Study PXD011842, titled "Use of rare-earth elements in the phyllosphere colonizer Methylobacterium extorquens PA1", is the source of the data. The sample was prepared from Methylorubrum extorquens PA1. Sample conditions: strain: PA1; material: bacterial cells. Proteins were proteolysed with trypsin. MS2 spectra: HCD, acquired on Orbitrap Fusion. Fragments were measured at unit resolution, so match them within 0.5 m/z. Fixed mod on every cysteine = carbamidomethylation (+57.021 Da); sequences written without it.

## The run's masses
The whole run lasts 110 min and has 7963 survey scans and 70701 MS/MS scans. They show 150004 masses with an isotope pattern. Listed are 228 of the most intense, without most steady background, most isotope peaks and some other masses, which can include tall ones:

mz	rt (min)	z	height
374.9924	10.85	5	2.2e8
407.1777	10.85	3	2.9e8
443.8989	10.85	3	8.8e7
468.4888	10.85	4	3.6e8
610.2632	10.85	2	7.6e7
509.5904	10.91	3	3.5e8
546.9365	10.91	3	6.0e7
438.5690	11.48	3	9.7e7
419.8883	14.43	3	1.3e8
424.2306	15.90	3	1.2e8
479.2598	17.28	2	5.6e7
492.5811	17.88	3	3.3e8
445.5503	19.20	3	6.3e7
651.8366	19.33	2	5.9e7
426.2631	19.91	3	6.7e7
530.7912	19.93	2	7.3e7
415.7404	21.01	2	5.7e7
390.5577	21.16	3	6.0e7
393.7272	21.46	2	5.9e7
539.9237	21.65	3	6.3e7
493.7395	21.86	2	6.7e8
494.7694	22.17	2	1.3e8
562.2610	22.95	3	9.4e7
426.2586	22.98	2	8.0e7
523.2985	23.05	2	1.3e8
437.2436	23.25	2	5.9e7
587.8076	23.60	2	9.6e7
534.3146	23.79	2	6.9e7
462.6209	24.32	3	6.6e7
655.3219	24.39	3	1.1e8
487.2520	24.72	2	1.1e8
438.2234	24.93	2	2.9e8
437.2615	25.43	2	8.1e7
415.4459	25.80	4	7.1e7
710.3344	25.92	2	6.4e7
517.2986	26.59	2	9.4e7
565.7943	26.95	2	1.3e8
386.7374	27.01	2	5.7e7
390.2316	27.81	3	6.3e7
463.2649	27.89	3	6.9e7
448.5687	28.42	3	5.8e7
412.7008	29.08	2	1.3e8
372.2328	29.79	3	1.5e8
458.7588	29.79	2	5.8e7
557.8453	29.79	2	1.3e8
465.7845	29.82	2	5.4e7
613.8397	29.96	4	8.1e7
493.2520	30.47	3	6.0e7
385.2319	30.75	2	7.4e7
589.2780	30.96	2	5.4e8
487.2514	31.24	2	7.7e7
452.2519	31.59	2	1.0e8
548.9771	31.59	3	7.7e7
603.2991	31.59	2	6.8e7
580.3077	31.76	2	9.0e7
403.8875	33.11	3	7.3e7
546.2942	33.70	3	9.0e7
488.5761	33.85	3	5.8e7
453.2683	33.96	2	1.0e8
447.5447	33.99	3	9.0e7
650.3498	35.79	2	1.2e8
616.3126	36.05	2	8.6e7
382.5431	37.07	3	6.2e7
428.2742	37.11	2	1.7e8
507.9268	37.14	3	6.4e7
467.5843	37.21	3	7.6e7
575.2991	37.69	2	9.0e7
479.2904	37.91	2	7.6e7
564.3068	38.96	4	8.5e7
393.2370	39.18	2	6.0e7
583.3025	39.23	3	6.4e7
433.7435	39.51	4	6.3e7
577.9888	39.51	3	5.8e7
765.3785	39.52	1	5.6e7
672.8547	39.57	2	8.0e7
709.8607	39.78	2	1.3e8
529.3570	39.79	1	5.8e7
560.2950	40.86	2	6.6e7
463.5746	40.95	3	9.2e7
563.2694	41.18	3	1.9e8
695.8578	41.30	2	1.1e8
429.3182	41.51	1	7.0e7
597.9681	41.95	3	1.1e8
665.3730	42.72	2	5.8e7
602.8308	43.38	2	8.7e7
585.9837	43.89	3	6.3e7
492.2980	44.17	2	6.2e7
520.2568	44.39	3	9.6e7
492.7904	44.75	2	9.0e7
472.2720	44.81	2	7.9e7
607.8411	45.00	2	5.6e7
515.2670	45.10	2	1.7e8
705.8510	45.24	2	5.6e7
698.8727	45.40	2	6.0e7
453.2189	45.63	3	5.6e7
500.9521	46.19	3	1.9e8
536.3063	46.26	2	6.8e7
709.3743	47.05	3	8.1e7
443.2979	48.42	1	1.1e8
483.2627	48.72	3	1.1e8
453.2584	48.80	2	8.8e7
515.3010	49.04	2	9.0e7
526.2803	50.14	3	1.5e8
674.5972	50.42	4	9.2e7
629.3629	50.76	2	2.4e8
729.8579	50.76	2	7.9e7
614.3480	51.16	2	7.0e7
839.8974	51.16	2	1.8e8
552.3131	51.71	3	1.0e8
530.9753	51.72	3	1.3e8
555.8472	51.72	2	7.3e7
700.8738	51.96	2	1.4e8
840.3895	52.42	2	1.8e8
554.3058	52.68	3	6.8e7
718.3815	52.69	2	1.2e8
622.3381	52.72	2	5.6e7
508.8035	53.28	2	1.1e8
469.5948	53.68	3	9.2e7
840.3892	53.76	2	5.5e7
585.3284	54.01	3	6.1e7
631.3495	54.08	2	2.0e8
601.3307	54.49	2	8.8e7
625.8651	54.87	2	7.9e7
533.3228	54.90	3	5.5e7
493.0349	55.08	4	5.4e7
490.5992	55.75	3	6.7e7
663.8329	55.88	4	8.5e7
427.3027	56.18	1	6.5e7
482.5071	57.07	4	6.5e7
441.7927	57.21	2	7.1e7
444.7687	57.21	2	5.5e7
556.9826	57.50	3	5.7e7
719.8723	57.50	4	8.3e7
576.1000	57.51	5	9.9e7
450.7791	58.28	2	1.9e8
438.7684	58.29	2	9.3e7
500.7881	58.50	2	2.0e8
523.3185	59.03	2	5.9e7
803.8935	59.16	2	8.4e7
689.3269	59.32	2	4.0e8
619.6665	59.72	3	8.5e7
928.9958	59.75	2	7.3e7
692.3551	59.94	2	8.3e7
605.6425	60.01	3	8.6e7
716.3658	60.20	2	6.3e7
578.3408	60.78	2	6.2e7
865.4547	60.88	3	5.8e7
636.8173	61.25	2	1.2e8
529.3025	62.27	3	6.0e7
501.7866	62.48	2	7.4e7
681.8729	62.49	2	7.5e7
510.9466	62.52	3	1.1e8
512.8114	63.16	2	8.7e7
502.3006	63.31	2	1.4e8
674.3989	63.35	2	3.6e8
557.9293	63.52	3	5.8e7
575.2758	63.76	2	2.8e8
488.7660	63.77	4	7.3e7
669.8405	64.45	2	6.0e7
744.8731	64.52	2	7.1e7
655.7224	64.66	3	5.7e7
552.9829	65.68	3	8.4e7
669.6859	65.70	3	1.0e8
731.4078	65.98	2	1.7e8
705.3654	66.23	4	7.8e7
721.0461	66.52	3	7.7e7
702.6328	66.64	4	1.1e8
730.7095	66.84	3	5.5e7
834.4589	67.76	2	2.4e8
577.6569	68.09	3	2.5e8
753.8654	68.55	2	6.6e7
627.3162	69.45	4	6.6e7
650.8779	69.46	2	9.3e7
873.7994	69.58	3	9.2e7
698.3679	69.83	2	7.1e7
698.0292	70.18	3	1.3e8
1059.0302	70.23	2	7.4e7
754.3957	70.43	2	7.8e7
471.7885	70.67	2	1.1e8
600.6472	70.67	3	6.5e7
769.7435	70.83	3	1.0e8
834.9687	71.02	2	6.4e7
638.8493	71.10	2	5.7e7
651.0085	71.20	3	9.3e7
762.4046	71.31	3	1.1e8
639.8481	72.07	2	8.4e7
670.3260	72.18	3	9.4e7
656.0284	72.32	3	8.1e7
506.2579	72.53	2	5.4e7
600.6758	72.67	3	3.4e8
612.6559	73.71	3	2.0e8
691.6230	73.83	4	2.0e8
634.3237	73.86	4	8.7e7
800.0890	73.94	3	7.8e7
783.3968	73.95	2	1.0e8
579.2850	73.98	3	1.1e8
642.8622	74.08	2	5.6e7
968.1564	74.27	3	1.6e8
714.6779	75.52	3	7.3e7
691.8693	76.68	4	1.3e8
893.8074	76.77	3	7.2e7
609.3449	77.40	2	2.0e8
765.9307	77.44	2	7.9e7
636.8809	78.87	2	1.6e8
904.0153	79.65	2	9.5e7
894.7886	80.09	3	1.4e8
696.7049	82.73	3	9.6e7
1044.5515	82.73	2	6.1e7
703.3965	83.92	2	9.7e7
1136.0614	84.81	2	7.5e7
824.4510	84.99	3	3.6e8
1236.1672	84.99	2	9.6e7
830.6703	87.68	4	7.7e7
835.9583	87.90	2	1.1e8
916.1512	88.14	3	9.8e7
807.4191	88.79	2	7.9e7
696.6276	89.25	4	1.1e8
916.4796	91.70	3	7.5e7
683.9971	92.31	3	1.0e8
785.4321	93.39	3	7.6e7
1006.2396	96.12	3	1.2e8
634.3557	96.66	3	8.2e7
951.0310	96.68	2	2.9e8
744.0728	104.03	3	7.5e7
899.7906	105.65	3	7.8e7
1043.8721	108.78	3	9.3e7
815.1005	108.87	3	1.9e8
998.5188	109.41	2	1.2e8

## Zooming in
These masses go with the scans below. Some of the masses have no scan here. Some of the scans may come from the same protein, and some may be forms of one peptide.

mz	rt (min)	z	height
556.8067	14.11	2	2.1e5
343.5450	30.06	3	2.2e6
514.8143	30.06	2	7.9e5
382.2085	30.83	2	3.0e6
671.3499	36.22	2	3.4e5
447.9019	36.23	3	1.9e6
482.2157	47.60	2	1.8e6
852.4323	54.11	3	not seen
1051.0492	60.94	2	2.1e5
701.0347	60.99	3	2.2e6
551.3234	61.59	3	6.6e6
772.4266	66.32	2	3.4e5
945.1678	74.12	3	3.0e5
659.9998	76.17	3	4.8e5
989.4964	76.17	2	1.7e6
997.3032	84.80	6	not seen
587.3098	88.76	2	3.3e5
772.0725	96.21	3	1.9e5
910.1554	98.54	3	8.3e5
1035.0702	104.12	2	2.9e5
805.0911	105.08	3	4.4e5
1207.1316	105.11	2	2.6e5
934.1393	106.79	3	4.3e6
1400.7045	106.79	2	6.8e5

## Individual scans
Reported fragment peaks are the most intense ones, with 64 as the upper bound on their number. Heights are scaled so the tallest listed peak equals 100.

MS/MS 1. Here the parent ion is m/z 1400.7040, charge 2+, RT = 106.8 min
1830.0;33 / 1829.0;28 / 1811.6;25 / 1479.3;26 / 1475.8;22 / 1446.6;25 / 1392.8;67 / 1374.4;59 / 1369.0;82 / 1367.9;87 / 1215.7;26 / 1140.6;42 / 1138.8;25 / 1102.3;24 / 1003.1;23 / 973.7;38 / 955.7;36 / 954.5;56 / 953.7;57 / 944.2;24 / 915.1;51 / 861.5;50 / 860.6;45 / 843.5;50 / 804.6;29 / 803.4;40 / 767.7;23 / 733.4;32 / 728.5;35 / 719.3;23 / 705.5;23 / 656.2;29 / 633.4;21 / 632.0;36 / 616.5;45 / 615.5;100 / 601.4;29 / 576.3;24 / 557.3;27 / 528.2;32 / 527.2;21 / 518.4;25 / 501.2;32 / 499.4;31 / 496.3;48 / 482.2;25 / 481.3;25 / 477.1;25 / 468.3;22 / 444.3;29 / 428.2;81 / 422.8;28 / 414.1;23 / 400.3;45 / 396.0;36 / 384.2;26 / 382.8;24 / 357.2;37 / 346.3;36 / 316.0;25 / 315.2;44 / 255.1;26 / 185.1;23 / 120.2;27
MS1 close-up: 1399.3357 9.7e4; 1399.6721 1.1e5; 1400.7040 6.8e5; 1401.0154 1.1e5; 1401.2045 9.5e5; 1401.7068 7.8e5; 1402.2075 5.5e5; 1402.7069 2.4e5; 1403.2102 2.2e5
Putative peptide: AGADIVEFGLPFTDPMADGPAIQAAGLR
Confidence: 0.90
Peaks accounted for:
615.5 → y_6
1367.9 → y_14
1369.0 → y_14 isotope
428.2 → b_5
953.7 → y_10
616.5 → y_6 isotope
400.3 → a_5
860.6 → b_9
315.2 → b_4
803.4 → b_8
973.7 → b_10
728.5 → y_7
499.4 → a_6
656.2 → b_7
120.2 → immonium F
527.2 → b_6

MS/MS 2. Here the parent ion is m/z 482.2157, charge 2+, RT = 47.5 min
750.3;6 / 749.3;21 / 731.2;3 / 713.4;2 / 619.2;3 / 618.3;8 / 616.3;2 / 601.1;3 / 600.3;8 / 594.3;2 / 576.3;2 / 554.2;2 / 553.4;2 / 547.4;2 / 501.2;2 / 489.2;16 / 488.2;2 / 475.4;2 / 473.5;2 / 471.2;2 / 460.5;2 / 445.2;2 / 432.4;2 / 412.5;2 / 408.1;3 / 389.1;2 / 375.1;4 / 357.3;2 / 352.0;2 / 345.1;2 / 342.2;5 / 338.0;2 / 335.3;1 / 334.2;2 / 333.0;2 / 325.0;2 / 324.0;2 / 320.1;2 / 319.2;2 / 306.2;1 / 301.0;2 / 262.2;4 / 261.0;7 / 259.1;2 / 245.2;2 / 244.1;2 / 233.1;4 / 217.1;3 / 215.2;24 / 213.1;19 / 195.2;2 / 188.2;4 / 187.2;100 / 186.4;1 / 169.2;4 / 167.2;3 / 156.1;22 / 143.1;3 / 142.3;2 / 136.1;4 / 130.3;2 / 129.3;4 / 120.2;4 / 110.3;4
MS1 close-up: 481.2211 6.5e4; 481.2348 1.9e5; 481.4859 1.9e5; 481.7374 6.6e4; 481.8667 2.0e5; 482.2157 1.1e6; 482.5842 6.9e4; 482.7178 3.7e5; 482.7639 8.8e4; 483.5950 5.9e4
Putative peptide: TLMEFEGH
Confidence: 0.99
Peaks accounted for:
187.2 → a_2
215.2 → b_2
156.1 → y_1
749.3 → y_6
213.1 → y_2
489.2 → y_4
600.3 → y_5-H2O
618.3 → y_5
750.3 → y_6 isotope
342.2 → y_3
120.2 → immonium F
619.2 → y_5 isotope
195.2 → y_2-H2O

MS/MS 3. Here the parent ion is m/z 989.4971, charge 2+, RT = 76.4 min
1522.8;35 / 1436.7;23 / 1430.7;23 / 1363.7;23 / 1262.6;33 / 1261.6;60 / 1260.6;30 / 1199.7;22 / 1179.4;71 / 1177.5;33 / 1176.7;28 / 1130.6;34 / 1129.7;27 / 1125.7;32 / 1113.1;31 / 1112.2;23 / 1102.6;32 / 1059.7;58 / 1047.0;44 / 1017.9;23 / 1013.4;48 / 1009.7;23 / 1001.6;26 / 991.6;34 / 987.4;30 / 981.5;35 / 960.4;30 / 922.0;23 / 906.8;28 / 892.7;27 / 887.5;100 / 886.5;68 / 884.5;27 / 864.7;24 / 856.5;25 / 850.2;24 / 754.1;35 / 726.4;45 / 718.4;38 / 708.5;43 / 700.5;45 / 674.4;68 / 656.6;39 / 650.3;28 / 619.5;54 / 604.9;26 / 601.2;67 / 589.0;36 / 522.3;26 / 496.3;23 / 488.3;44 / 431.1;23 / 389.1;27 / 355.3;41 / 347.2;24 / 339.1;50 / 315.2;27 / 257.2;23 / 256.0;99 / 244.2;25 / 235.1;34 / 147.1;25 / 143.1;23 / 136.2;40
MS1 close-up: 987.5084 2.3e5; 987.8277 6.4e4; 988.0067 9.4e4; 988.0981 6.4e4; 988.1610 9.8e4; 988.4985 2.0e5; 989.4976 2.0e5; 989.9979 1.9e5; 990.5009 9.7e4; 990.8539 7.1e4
Putative peptide: AALVTYVMAGDPDPETSLK
Confidence: 0.99
Peaks accounted for:
256.0 → b_3
674.4 → y_6
886.5 → y_8
619.5 → b_6
700.5 → b_7-H2O
355.3 → b_4
136.2 → immonium Y
718.4 → b_7
1522.8 → y_14
1260.6 → y_12
1129.7 → y_11
1001.6 → y_9
147.1 → y_1
347.2 → y_3
143.1 → b_2

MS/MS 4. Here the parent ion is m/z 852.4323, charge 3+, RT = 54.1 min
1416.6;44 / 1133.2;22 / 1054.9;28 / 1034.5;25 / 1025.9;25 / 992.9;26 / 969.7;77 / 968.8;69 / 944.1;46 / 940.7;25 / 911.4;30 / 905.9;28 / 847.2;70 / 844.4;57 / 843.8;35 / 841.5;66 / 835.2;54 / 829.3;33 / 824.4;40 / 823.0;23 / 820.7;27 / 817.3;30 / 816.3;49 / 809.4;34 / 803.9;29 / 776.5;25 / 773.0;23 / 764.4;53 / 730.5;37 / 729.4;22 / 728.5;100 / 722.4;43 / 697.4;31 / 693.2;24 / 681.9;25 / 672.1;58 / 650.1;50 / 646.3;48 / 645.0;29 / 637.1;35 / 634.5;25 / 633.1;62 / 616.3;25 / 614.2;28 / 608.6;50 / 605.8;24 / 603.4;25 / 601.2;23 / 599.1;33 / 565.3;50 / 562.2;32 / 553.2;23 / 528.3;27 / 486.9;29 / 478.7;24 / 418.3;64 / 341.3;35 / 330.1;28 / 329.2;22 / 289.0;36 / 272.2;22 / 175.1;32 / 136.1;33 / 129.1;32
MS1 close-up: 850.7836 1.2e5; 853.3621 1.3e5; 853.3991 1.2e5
Putative peptide: unknown

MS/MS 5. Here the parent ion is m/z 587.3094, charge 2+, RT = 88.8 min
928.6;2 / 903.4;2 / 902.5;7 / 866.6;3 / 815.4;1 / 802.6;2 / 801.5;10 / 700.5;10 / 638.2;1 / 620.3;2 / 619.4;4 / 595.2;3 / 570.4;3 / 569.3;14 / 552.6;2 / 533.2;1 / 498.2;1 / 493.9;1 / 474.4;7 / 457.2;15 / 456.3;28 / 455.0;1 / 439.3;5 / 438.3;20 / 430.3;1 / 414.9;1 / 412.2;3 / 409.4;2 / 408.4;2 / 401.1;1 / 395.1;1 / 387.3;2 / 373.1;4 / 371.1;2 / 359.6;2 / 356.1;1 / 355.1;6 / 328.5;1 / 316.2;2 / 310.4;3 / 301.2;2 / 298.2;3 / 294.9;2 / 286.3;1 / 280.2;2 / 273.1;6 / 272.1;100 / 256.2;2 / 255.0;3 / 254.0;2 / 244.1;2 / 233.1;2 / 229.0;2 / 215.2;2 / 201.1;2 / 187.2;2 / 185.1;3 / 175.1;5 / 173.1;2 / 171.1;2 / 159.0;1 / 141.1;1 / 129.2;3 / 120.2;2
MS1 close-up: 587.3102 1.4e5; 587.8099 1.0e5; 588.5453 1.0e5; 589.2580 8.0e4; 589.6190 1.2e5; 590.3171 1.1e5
Putative peptide: [Carbamyl]-DITTLLSDPR
Confidence: 0.90
Peaks accounted for:
272.1 → y_2 or b_2
456.3 → b_4-H2O or y_4-H2O
569.3 → b_5-H2O or y_5-H2O
801.5 → y_7
700.5 → y_6 or b_6
355.1 → b_3-H2O
175.1 → y_1
373.1 → b_3
802.6 → y_7 isotope
356.1 → b_3-H2O isotope

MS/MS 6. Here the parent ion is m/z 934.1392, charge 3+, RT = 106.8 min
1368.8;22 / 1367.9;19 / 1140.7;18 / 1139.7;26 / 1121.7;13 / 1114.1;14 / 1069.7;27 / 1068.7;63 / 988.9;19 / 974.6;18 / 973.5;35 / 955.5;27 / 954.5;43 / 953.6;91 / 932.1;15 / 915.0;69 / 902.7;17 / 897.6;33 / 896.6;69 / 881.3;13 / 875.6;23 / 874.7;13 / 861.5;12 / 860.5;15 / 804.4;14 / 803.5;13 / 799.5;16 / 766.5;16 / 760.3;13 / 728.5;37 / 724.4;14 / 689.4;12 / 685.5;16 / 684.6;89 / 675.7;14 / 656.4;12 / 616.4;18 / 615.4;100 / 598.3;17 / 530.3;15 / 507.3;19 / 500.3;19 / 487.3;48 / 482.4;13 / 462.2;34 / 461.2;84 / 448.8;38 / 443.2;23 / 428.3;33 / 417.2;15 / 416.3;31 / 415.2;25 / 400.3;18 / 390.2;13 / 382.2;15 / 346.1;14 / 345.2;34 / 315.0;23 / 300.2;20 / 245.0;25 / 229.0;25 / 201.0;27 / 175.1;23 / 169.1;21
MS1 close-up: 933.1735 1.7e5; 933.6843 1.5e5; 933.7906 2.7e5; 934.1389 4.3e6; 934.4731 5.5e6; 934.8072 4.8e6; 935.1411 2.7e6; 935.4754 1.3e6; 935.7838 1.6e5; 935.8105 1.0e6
Same neutral mass as scan 1, in a different charge state and at about the same time. The peaks in common include scan 1's b_7, b_8, b_9, b_10, y_6, y_7, y_10 and y_14.
Putative peptide: AGADIVEFGLPFTDPMADGPAIQAAGLR
Confidence: 0.99
Peaks accounted for:
615.4 → y_6
953.6 → y_10
684.6 → y_14^2
896.6 → y_9
1068.7 → y_11
487.3 → y_5
954.5 → y_10 isotope
448.8 → y_9^2
728.5 → y_7
973.5 → b_10
345.2 → y_3
428.3 → b_5
897.6 → y_9 isotope
416.3 → y_4
1069.7 → y_11 isotope
1139.7 → y_12
175.1 → y_1
315.0 → b_4
1367.9 → y_14
616.4 → y_6 isotope
400.3 → a_5 or y_8^2
1140.7 → y_12 isotope
974.6 → b_10 isotope
799.5 → y_8
860.5 → b_9
1121.7 → y_12-H2O
803.5 → b_8
656.4 → b_7

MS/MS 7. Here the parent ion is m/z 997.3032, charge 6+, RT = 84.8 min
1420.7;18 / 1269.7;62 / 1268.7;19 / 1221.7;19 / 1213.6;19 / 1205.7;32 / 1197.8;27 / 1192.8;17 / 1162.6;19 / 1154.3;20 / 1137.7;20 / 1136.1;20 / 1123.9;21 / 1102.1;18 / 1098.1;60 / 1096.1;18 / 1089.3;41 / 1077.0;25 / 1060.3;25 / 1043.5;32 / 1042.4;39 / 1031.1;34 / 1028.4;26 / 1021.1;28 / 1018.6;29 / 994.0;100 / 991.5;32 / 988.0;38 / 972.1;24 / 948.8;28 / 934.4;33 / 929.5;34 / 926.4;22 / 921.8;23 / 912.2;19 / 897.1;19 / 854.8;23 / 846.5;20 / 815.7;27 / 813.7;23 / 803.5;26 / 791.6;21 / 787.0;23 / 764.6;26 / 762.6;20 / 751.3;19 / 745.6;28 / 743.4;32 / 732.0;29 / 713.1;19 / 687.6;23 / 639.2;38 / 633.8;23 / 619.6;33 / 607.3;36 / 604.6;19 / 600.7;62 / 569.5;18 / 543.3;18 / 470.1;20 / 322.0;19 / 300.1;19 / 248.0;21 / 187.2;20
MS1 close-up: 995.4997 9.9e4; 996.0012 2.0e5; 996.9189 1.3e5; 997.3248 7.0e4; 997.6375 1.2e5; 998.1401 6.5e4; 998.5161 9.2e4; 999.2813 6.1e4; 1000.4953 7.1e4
Putative peptide: none found

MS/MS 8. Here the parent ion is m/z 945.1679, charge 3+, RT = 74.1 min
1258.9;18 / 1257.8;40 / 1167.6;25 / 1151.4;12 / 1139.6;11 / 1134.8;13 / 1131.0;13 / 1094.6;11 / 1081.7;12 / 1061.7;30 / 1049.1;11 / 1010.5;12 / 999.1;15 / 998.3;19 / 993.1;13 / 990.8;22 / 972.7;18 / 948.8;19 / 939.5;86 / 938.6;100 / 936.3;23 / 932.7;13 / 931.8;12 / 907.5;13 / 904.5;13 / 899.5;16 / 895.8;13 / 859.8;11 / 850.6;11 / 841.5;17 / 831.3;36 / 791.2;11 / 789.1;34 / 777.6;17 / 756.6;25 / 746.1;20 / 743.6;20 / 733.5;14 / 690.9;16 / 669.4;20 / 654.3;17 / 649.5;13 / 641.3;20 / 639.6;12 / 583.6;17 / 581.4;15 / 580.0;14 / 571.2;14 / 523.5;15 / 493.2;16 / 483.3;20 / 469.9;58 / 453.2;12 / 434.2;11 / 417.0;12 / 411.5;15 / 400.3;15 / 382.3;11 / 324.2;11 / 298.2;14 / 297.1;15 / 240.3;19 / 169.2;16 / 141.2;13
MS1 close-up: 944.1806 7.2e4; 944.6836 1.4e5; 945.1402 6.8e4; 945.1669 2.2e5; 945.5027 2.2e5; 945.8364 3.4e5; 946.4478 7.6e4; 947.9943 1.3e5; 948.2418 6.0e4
Putative peptide: YRIEESLGLPVPAAGISAAPAESAPNPR
Confidence: 0.90
Peaks accounted for:
938.6 → y_9
469.9 → y_9^2
1257.8 → b_11 or y_26^2
789.1 → y_17^2
1061.7 → b_9
1167.6 → y_12
641.3 → y_6
483.3 → y_4
669.4 → y_14^2
948.8 → b_19^2
841.5 → y_8
777.6 → b_15^2
580.0 → b_10^2

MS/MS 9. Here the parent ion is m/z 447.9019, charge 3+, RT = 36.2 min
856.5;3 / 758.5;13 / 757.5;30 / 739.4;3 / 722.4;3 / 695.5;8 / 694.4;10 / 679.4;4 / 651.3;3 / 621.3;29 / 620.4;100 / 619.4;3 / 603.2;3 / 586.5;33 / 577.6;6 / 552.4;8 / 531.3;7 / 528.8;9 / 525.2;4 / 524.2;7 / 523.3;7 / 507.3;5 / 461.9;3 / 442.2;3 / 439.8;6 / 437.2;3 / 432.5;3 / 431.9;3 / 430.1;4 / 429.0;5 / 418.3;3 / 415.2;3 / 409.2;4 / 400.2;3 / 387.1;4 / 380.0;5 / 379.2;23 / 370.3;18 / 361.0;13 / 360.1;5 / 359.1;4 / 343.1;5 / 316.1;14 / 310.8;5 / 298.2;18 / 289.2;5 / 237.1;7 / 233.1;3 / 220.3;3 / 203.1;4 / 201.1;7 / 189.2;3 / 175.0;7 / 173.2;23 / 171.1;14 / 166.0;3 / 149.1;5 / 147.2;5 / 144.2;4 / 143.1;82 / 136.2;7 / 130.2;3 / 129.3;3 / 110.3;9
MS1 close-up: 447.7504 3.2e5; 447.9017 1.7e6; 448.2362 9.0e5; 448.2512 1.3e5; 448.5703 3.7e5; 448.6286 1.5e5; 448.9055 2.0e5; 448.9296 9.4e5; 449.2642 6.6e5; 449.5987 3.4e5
Putative peptide: AVDSLVHPYAGGR
Confidence: 0.99
Peaks accounted for:
620.4 → y_6
143.1 → a_2
586.5 → y_11^2
757.5 → y_7
621.3 → y_6 isotope
379.2 → y_7^2
171.1 → b_2
758.5 → y_7 isotope
694.4 → a_7
528.8 → y_10^2
523.3 → y_5
310.8 → y_6^2
289.2 → y_3
360.1 → y_4
856.5 → y_8
722.4 → b_7

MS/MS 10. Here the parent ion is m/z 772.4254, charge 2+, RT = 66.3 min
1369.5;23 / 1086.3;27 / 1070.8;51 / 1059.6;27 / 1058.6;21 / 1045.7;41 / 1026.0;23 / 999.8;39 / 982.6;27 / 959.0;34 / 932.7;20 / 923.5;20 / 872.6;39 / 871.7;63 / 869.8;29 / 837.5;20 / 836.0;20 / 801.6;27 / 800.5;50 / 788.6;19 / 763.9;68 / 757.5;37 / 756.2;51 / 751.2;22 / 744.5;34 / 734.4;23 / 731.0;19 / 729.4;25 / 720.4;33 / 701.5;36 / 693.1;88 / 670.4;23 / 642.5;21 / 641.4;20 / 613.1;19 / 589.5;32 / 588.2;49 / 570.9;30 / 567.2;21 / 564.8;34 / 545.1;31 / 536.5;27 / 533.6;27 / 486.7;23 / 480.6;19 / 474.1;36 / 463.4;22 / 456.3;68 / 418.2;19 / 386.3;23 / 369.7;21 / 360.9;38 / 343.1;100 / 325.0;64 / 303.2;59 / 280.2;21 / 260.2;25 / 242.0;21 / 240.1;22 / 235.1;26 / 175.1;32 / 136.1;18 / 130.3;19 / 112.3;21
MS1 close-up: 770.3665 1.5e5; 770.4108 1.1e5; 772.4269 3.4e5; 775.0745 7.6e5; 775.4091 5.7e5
Putative peptide: [Carbamyl]-DTTLAQAVIVADKR
Confidence: 0.85
Peaks accounted for:
343.1 → b_3-H2O
456.3 → b_4-H2O
871.7 → y_8
303.2 → y_2
1070.8 → y_10
800.5 → y_7
588.2 → y_5
999.8 → y_9
872.6 → y_8 isotope
360.9 → b_3
701.5 → y_6
474.1 → b_4
744.5 → b_7
175.1 → y_1
545.1 → b_5
982.6 → y_9-NH3
801.6 → y_7 isotope
260.2 → b_2
1369.5 → b_13
242.0 → b_2-H2O
418.2 → y_3

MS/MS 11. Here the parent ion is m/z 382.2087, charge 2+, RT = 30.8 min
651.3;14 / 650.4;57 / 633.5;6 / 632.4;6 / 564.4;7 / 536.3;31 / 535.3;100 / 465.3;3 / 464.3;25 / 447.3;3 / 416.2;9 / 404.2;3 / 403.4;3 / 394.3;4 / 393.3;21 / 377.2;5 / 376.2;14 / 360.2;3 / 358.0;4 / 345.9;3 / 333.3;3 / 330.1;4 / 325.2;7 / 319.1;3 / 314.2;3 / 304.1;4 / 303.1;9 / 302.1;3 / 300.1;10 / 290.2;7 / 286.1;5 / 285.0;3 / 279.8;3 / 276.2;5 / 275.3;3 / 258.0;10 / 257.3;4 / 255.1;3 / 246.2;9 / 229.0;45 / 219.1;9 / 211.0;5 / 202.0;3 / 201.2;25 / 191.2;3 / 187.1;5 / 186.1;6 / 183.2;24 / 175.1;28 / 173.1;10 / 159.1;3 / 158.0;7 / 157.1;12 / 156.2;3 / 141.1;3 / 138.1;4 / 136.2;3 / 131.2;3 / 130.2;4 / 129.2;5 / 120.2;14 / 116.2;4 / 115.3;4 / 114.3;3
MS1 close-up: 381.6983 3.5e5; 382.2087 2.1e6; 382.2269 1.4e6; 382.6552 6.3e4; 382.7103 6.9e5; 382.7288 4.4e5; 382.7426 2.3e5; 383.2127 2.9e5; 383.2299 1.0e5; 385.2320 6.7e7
Putative peptide: IDAAFAR
Confidence: 0.99
Peaks accounted for:
535.3 → y_5
650.4 → y_6
229.0 → b_2
536.3 → y_5 isotope
175.1 → y_1
201.2 → a_2
464.3 → y_4
393.3 → y_3
376.2 → y_3-NH3
651.3 → y_6 isotope
120.2 → immonium F
157.1 → y_1-H2O
300.1 → b_3
246.2 → y_2
632.4 → y_6-H2O
211.0 → b_2-H2O
394.3 → y_3 isotope
447.3 → y_4-NH3
465.3 → y_4 isotope

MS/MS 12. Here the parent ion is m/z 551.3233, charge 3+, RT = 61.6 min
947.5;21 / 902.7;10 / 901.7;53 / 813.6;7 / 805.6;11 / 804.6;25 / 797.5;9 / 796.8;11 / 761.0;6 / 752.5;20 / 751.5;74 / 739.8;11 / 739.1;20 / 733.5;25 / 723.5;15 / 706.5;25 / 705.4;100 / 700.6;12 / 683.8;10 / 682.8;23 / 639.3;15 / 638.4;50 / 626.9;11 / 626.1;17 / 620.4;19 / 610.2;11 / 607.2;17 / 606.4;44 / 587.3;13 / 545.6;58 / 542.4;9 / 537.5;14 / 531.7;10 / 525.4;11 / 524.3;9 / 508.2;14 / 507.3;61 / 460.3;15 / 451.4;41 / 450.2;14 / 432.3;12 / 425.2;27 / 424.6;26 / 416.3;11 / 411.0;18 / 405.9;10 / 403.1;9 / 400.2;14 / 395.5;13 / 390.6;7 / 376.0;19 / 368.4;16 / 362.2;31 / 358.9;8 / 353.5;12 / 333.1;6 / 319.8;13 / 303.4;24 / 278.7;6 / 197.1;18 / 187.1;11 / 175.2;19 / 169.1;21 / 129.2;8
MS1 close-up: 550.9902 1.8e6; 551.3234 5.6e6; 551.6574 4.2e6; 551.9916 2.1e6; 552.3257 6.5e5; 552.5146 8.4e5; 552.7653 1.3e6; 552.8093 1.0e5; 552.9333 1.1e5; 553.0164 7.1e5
Putative peptide: ITAHTNLPVVVGFGVK
Confidence: 0.99
Peaks accounted for:
705.4 → y_7
751.5 → b_7
507.3 → y_5
545.6 → parent-H2O^3
901.7 → y_9
638.4 → b_6
606.4 → y_6
451.4 → y_9^2
706.5 → y_7 isotope
804.6 → y_8
733.5 → b_7-H2O
303.4 → y_3
947.5 → b_9
752.5 → b_7 isotope
620.4 → b_6-H2O
197.1 → b_2-H2O
639.3 → b_6 isotope
450.2 → y_4
319.8 → b_6^2
353.5 → y_7^2
432.3 → y_4-H2O
187.1 → a_2
805.6 → y_8 isotope
902.7 → y_9 isotope
524.3 → b_5
403.1 → y_8^2
129.2 → y_1-H2O
761.0 → y_15-H2O^2

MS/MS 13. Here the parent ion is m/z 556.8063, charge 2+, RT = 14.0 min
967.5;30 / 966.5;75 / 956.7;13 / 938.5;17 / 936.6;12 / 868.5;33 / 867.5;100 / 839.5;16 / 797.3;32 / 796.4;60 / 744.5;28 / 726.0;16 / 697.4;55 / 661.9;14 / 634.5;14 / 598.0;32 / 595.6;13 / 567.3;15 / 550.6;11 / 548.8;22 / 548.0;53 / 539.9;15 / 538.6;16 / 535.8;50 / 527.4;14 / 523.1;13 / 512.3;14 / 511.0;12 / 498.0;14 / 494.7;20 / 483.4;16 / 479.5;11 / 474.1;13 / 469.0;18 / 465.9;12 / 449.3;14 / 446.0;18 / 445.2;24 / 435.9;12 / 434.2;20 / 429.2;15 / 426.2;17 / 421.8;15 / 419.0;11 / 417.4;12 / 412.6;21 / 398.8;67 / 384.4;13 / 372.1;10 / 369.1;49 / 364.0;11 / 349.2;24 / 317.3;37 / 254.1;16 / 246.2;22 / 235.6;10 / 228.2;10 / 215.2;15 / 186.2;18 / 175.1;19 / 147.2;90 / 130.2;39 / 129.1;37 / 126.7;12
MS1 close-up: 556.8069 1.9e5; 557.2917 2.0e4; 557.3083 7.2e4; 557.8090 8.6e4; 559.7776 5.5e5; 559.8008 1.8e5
Putative peptide: RPDGEAAVAVK
Confidence: 0.99
Peaks accounted for:
867.5 → b_9
147.2 → y_1
966.5 → b_10
398.8 → b_8^2
796.4 → b_8
697.4 → b_7
548.0 → parent-H2O^2
369.1 → b_3
317.3 → y_3
129.1 → a_1
868.5 → b_9 isotope
797.3 → b_8 isotope
967.5 → b_10 isotope
744.5 → y_8
246.2 → y_2
938.5 → y_10-H2O or a_10
426.2 → b_4
839.5 → a_9
254.1 → b_2
228.2 → y_2-H2O

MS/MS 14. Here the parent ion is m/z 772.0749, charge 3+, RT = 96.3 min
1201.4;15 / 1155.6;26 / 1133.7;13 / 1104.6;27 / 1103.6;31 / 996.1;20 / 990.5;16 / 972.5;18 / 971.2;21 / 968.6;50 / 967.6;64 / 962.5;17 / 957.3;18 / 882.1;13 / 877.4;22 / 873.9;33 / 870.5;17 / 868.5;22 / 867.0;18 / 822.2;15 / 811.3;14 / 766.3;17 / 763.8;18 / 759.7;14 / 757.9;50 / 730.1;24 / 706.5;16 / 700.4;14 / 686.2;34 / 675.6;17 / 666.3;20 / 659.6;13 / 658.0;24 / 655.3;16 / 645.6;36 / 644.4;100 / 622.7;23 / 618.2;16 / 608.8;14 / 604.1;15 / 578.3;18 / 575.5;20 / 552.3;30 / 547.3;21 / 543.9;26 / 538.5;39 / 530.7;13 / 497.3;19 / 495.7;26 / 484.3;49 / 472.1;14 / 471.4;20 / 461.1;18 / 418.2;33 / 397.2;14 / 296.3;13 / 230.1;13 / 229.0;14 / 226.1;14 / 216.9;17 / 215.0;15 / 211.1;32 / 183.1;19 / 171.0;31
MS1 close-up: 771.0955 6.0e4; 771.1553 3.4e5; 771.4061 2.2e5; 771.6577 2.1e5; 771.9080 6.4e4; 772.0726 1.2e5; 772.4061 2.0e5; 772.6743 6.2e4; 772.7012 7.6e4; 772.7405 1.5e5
Putative peptide: IEGHPDGVQGLLMPLIPEGWR
Confidence: 0.90
Peaks accounted for:
644.4 → y_5
967.6 → y_8
968.6 → y_8 isotope
484.3 → y_8^2
645.6 → y_5 isotope
418.2 → y_3
1103.6 → b_11
552.3 → b_11^2
1104.6 → b_11 isotope
495.7 → b_10^2
547.3 → y_4
972.5 → b_10-H2O
870.5 → y_7
766.3 → parent-H2O^3
990.5 → b_10
706.5 → b_7
608.8 → b_12^2
882.1 → y_16-H2O^2

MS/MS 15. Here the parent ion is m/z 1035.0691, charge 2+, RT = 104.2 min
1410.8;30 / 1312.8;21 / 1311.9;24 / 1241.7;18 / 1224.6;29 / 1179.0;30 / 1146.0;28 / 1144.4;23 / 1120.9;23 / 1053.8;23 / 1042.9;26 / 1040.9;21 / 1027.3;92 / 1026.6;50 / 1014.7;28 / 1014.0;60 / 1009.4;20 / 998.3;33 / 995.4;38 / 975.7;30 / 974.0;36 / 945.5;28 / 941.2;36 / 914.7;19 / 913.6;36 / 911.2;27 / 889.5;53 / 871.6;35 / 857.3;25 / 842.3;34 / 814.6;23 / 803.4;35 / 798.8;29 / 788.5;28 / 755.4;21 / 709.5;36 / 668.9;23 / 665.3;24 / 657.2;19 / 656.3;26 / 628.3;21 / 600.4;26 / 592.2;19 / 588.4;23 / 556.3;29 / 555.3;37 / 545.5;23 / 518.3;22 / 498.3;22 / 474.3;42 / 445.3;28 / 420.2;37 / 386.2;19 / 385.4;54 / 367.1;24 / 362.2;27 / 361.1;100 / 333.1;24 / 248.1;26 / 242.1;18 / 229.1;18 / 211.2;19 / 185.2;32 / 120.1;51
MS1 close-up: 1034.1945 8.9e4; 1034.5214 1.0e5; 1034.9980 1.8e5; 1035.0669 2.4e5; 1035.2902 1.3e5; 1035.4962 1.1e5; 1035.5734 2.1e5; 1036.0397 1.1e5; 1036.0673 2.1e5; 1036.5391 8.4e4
Putative peptide: [Carbamyl]-GFILGGAVAHQLSSGFVPIR
Confidence: 0.40
Peaks accounted for:
361.1 → b_3
385.4 → y_3
120.1 → immonium F
474.3 → b_4
975.7 → y_9
1410.8 → y_13
798.8 → y_16^2
362.2 → b_3 isotope
248.1 → b_2
1311.9 → y_12
333.1 → a_3
588.4 → b_6
1312.8 → y_12 isotope
386.2 → y_3 isotope

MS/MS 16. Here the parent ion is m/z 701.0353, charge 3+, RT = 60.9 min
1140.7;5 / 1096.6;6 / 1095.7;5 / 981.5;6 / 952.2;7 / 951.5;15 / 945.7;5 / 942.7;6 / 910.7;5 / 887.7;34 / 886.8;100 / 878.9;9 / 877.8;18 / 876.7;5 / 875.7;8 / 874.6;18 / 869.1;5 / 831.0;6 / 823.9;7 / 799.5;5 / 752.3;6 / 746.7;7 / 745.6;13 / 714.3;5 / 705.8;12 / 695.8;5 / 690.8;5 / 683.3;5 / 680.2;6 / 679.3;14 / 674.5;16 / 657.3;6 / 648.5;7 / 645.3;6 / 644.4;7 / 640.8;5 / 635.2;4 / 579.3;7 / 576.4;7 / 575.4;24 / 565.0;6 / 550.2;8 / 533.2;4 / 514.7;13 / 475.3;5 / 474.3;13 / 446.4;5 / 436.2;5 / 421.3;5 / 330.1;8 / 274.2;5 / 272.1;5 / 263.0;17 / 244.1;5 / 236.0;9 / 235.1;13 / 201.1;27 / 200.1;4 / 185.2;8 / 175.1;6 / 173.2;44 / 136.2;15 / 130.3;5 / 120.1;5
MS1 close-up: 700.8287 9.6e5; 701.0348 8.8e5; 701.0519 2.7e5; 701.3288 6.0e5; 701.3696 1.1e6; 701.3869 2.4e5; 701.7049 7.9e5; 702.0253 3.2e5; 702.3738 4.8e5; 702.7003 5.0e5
Putative peptide: SLEPGDRAGSGTVEAVTSLVR
Confidence: 0.99
Peaks accounted for:
886.8 → y_18^2
173.2 → a_2
201.1 → b_2
575.4 → y_5
874.6 → y_8
674.5 → y_6
679.3 → b_14^2
745.6 → y_7
514.7 → b_11^2
474.3 → y_4
705.8 → b_15-NH3^2 or b_15-H2O^2
875.7 → y_8 isotope
330.1 → b_3
746.7 → y_7 isotope
576.4 → y_5 isotope
565.0 → b_12^2
175.1 → y_1
274.2 → y_2
475.3 → y_4 isotope
714.3 → b_15^2

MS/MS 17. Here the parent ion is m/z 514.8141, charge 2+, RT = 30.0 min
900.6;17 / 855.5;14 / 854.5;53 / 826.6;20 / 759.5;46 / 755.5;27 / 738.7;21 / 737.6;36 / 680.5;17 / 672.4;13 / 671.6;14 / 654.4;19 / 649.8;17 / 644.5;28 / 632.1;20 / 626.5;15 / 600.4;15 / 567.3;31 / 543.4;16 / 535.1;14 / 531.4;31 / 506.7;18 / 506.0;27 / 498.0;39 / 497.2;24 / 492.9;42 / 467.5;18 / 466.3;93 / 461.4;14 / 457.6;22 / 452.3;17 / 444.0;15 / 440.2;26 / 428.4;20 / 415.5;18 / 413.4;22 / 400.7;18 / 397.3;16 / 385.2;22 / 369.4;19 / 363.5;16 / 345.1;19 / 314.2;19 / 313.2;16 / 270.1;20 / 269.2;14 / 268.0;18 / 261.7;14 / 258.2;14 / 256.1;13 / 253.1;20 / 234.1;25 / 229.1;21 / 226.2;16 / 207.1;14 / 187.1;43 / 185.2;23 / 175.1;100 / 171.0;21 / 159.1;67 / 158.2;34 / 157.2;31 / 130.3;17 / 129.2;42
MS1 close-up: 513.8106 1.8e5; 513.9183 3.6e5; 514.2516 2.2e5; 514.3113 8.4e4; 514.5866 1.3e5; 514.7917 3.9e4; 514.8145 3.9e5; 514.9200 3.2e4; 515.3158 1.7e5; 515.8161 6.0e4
Putative peptide: LRDLGVTVR
Confidence: 0.99
Peaks accounted for:
175.1 → y_1
854.5 → b_8
759.5 → y_7
531.4 → y_5
157.2 → y_1-H2O
644.5 → y_6
755.5 → b_7
506.0 → parent-H2O^2
385.2 → b_3
270.1 → b_2
654.4 → b_6
855.5 → b_8 isotope

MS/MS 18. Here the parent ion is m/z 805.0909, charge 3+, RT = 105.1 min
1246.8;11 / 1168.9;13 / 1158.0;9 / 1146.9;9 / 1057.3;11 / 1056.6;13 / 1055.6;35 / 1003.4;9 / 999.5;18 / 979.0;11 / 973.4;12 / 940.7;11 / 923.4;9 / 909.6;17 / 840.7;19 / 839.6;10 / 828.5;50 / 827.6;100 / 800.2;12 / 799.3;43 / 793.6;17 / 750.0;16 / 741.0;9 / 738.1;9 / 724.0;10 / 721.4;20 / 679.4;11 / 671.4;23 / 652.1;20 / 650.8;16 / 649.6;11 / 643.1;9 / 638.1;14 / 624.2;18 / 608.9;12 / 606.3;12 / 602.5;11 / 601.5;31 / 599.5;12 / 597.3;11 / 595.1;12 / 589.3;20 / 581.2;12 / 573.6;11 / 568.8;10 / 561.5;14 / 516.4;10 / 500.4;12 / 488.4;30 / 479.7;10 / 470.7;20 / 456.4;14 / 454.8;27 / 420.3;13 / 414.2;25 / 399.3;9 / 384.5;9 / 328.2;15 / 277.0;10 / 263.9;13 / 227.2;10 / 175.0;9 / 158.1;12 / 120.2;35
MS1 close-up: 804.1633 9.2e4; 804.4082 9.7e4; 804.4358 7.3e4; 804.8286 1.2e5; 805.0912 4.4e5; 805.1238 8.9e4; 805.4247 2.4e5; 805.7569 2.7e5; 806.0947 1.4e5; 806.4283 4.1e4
Putative peptide: QLGAEVVAACFVIDLPEIGGAQR
Confidence: 0.90
Peaks accounted for:
827.6 → y_8
828.5 → y_8 isotope
799.3 → parent-H2O^3
120.2 → immonium F
1055.6 → y_10
601.5 → y_6
488.4 → y_5
414.2 → y_4-NH3 or y_8^2
999.5 → b_10
1056.6 → y_10 isotope
602.5 → y_6 isotope
940.7 → y_9
839.6 → b_9

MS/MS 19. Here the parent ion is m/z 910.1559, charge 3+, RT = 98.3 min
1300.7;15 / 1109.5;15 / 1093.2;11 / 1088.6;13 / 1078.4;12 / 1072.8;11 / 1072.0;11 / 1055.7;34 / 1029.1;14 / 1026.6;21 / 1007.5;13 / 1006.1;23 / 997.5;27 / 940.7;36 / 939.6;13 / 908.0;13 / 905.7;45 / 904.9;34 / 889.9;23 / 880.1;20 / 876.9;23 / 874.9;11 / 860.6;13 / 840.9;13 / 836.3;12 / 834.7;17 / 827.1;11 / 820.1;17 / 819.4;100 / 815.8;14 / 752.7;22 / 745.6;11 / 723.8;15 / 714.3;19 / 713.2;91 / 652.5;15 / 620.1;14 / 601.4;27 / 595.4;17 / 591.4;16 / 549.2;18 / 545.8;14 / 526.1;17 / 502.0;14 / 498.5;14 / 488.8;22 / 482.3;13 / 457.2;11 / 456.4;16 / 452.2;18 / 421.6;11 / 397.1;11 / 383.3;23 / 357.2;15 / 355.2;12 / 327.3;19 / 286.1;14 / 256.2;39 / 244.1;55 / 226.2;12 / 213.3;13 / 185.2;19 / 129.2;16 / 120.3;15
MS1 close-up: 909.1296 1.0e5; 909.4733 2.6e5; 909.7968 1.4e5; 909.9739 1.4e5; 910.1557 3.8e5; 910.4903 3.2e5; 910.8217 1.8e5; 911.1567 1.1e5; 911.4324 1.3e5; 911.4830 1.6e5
Putative peptide: AALVTYVMAGDPDPETSLKVLEALPK
Confidence: 0.99
Peaks accounted for:
819.4 → y_15^2
713.2 → y_13^2
244.1 → y_2
256.2 → b_3
940.7 → y_18^2
1055.7 → y_20^2
601.4 → b_6-H2O
876.9 → y_16^2
1006.1 → y_19^2
456.4 → b_5
357.2 → y_3
226.2 → y_2-H2O
355.2 → b_4

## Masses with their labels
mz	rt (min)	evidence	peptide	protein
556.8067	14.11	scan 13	RPDGEAAVAVK	Serine/threonine protein kinase (B7KUI8)
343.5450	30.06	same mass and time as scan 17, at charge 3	LRDLGVTVR	apt
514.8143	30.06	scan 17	LRDLGVTVR	apt
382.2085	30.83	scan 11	IDAAFAR	trpA
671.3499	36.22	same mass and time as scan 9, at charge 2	AVDSLVHPYAGGR	apt
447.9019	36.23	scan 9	AVDSLVHPYAGGR	apt
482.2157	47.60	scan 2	TLMEFEGH	apt
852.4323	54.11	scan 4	unassigned	-
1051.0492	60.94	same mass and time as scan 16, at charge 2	SLEPGDRAGSGTVEAVTSLVR	trpA
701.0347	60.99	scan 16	SLEPGDRAGSGTVEAVTSLVR	trpA
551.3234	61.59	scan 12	ITAHTNLPVVVGFGVK	trpA
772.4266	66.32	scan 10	[Carbamyl]-DTTLAQAVIVADKR	Phosphate-specific transport system accessory protein PhoU (B7KVL1)
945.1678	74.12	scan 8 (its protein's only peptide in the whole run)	YRIEESLGLPVPAAGISAAPAESAPNPR	Chemotaxis protein (A0A1S1P403) (rests on one peptide)
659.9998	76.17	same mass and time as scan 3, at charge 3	AALVTYVMAGDPDPETSLK	trpA
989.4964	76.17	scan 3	AALVTYVMAGDPDPETSLK	trpA
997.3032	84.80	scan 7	unassigned	-
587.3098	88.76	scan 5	[Carbamyl]-DITTLLSDPR	apt
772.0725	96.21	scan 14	IEGHPDGVQGLLMPLIPEGWR	Serine/threonine protein kinase (B7KUI8)
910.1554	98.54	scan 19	AALVTYVMAGDPDPETSLKVLEALPK	trpA
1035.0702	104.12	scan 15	[Carbamyl]-GFILGGAVAHQLSSGFVPIR (only a guess)	apt, if the peptide is right
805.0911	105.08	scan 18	QLGAEVVAACFVIDLPEIGGAQR	apt
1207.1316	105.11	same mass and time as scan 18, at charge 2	QLGAEVVAACFVIDLPEIGGAQR	apt
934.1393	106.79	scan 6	AGADIVEFGLPFTDPMADGPAIQAAGLR	trpA
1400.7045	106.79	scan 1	AGADIVEFGLPFTDPMADGPAIQAAGLR	trpA

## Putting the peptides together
- Scans 1, 3, 6, 11, 12, 16 and 19: 6 peptides of Tryptophan synthase alpha chain (trpA, A9VWE9, Methylorubrum extorquens). These scans cover residues 5-11, 18-71, 201-216 and 244-264 of its 280 residues.
- Scans 2, 5, 9, 17 and 18: 5 peptides of Adenine phosphoribosyltransferase (apt, A9W0A8, Methylorubrum extorquens). These scans cover residues 28-37, 42-54 and 142-181 of its 181 residues. Scan 15 may belong here too.
- Scans 13 and 14: 2 peptides of Serine/threonine protein kinase (Mchl_3397, B7KUI8, Methylorubrum extorquens). These scans cover residues 228-238 and 273-293 of its 444 residues.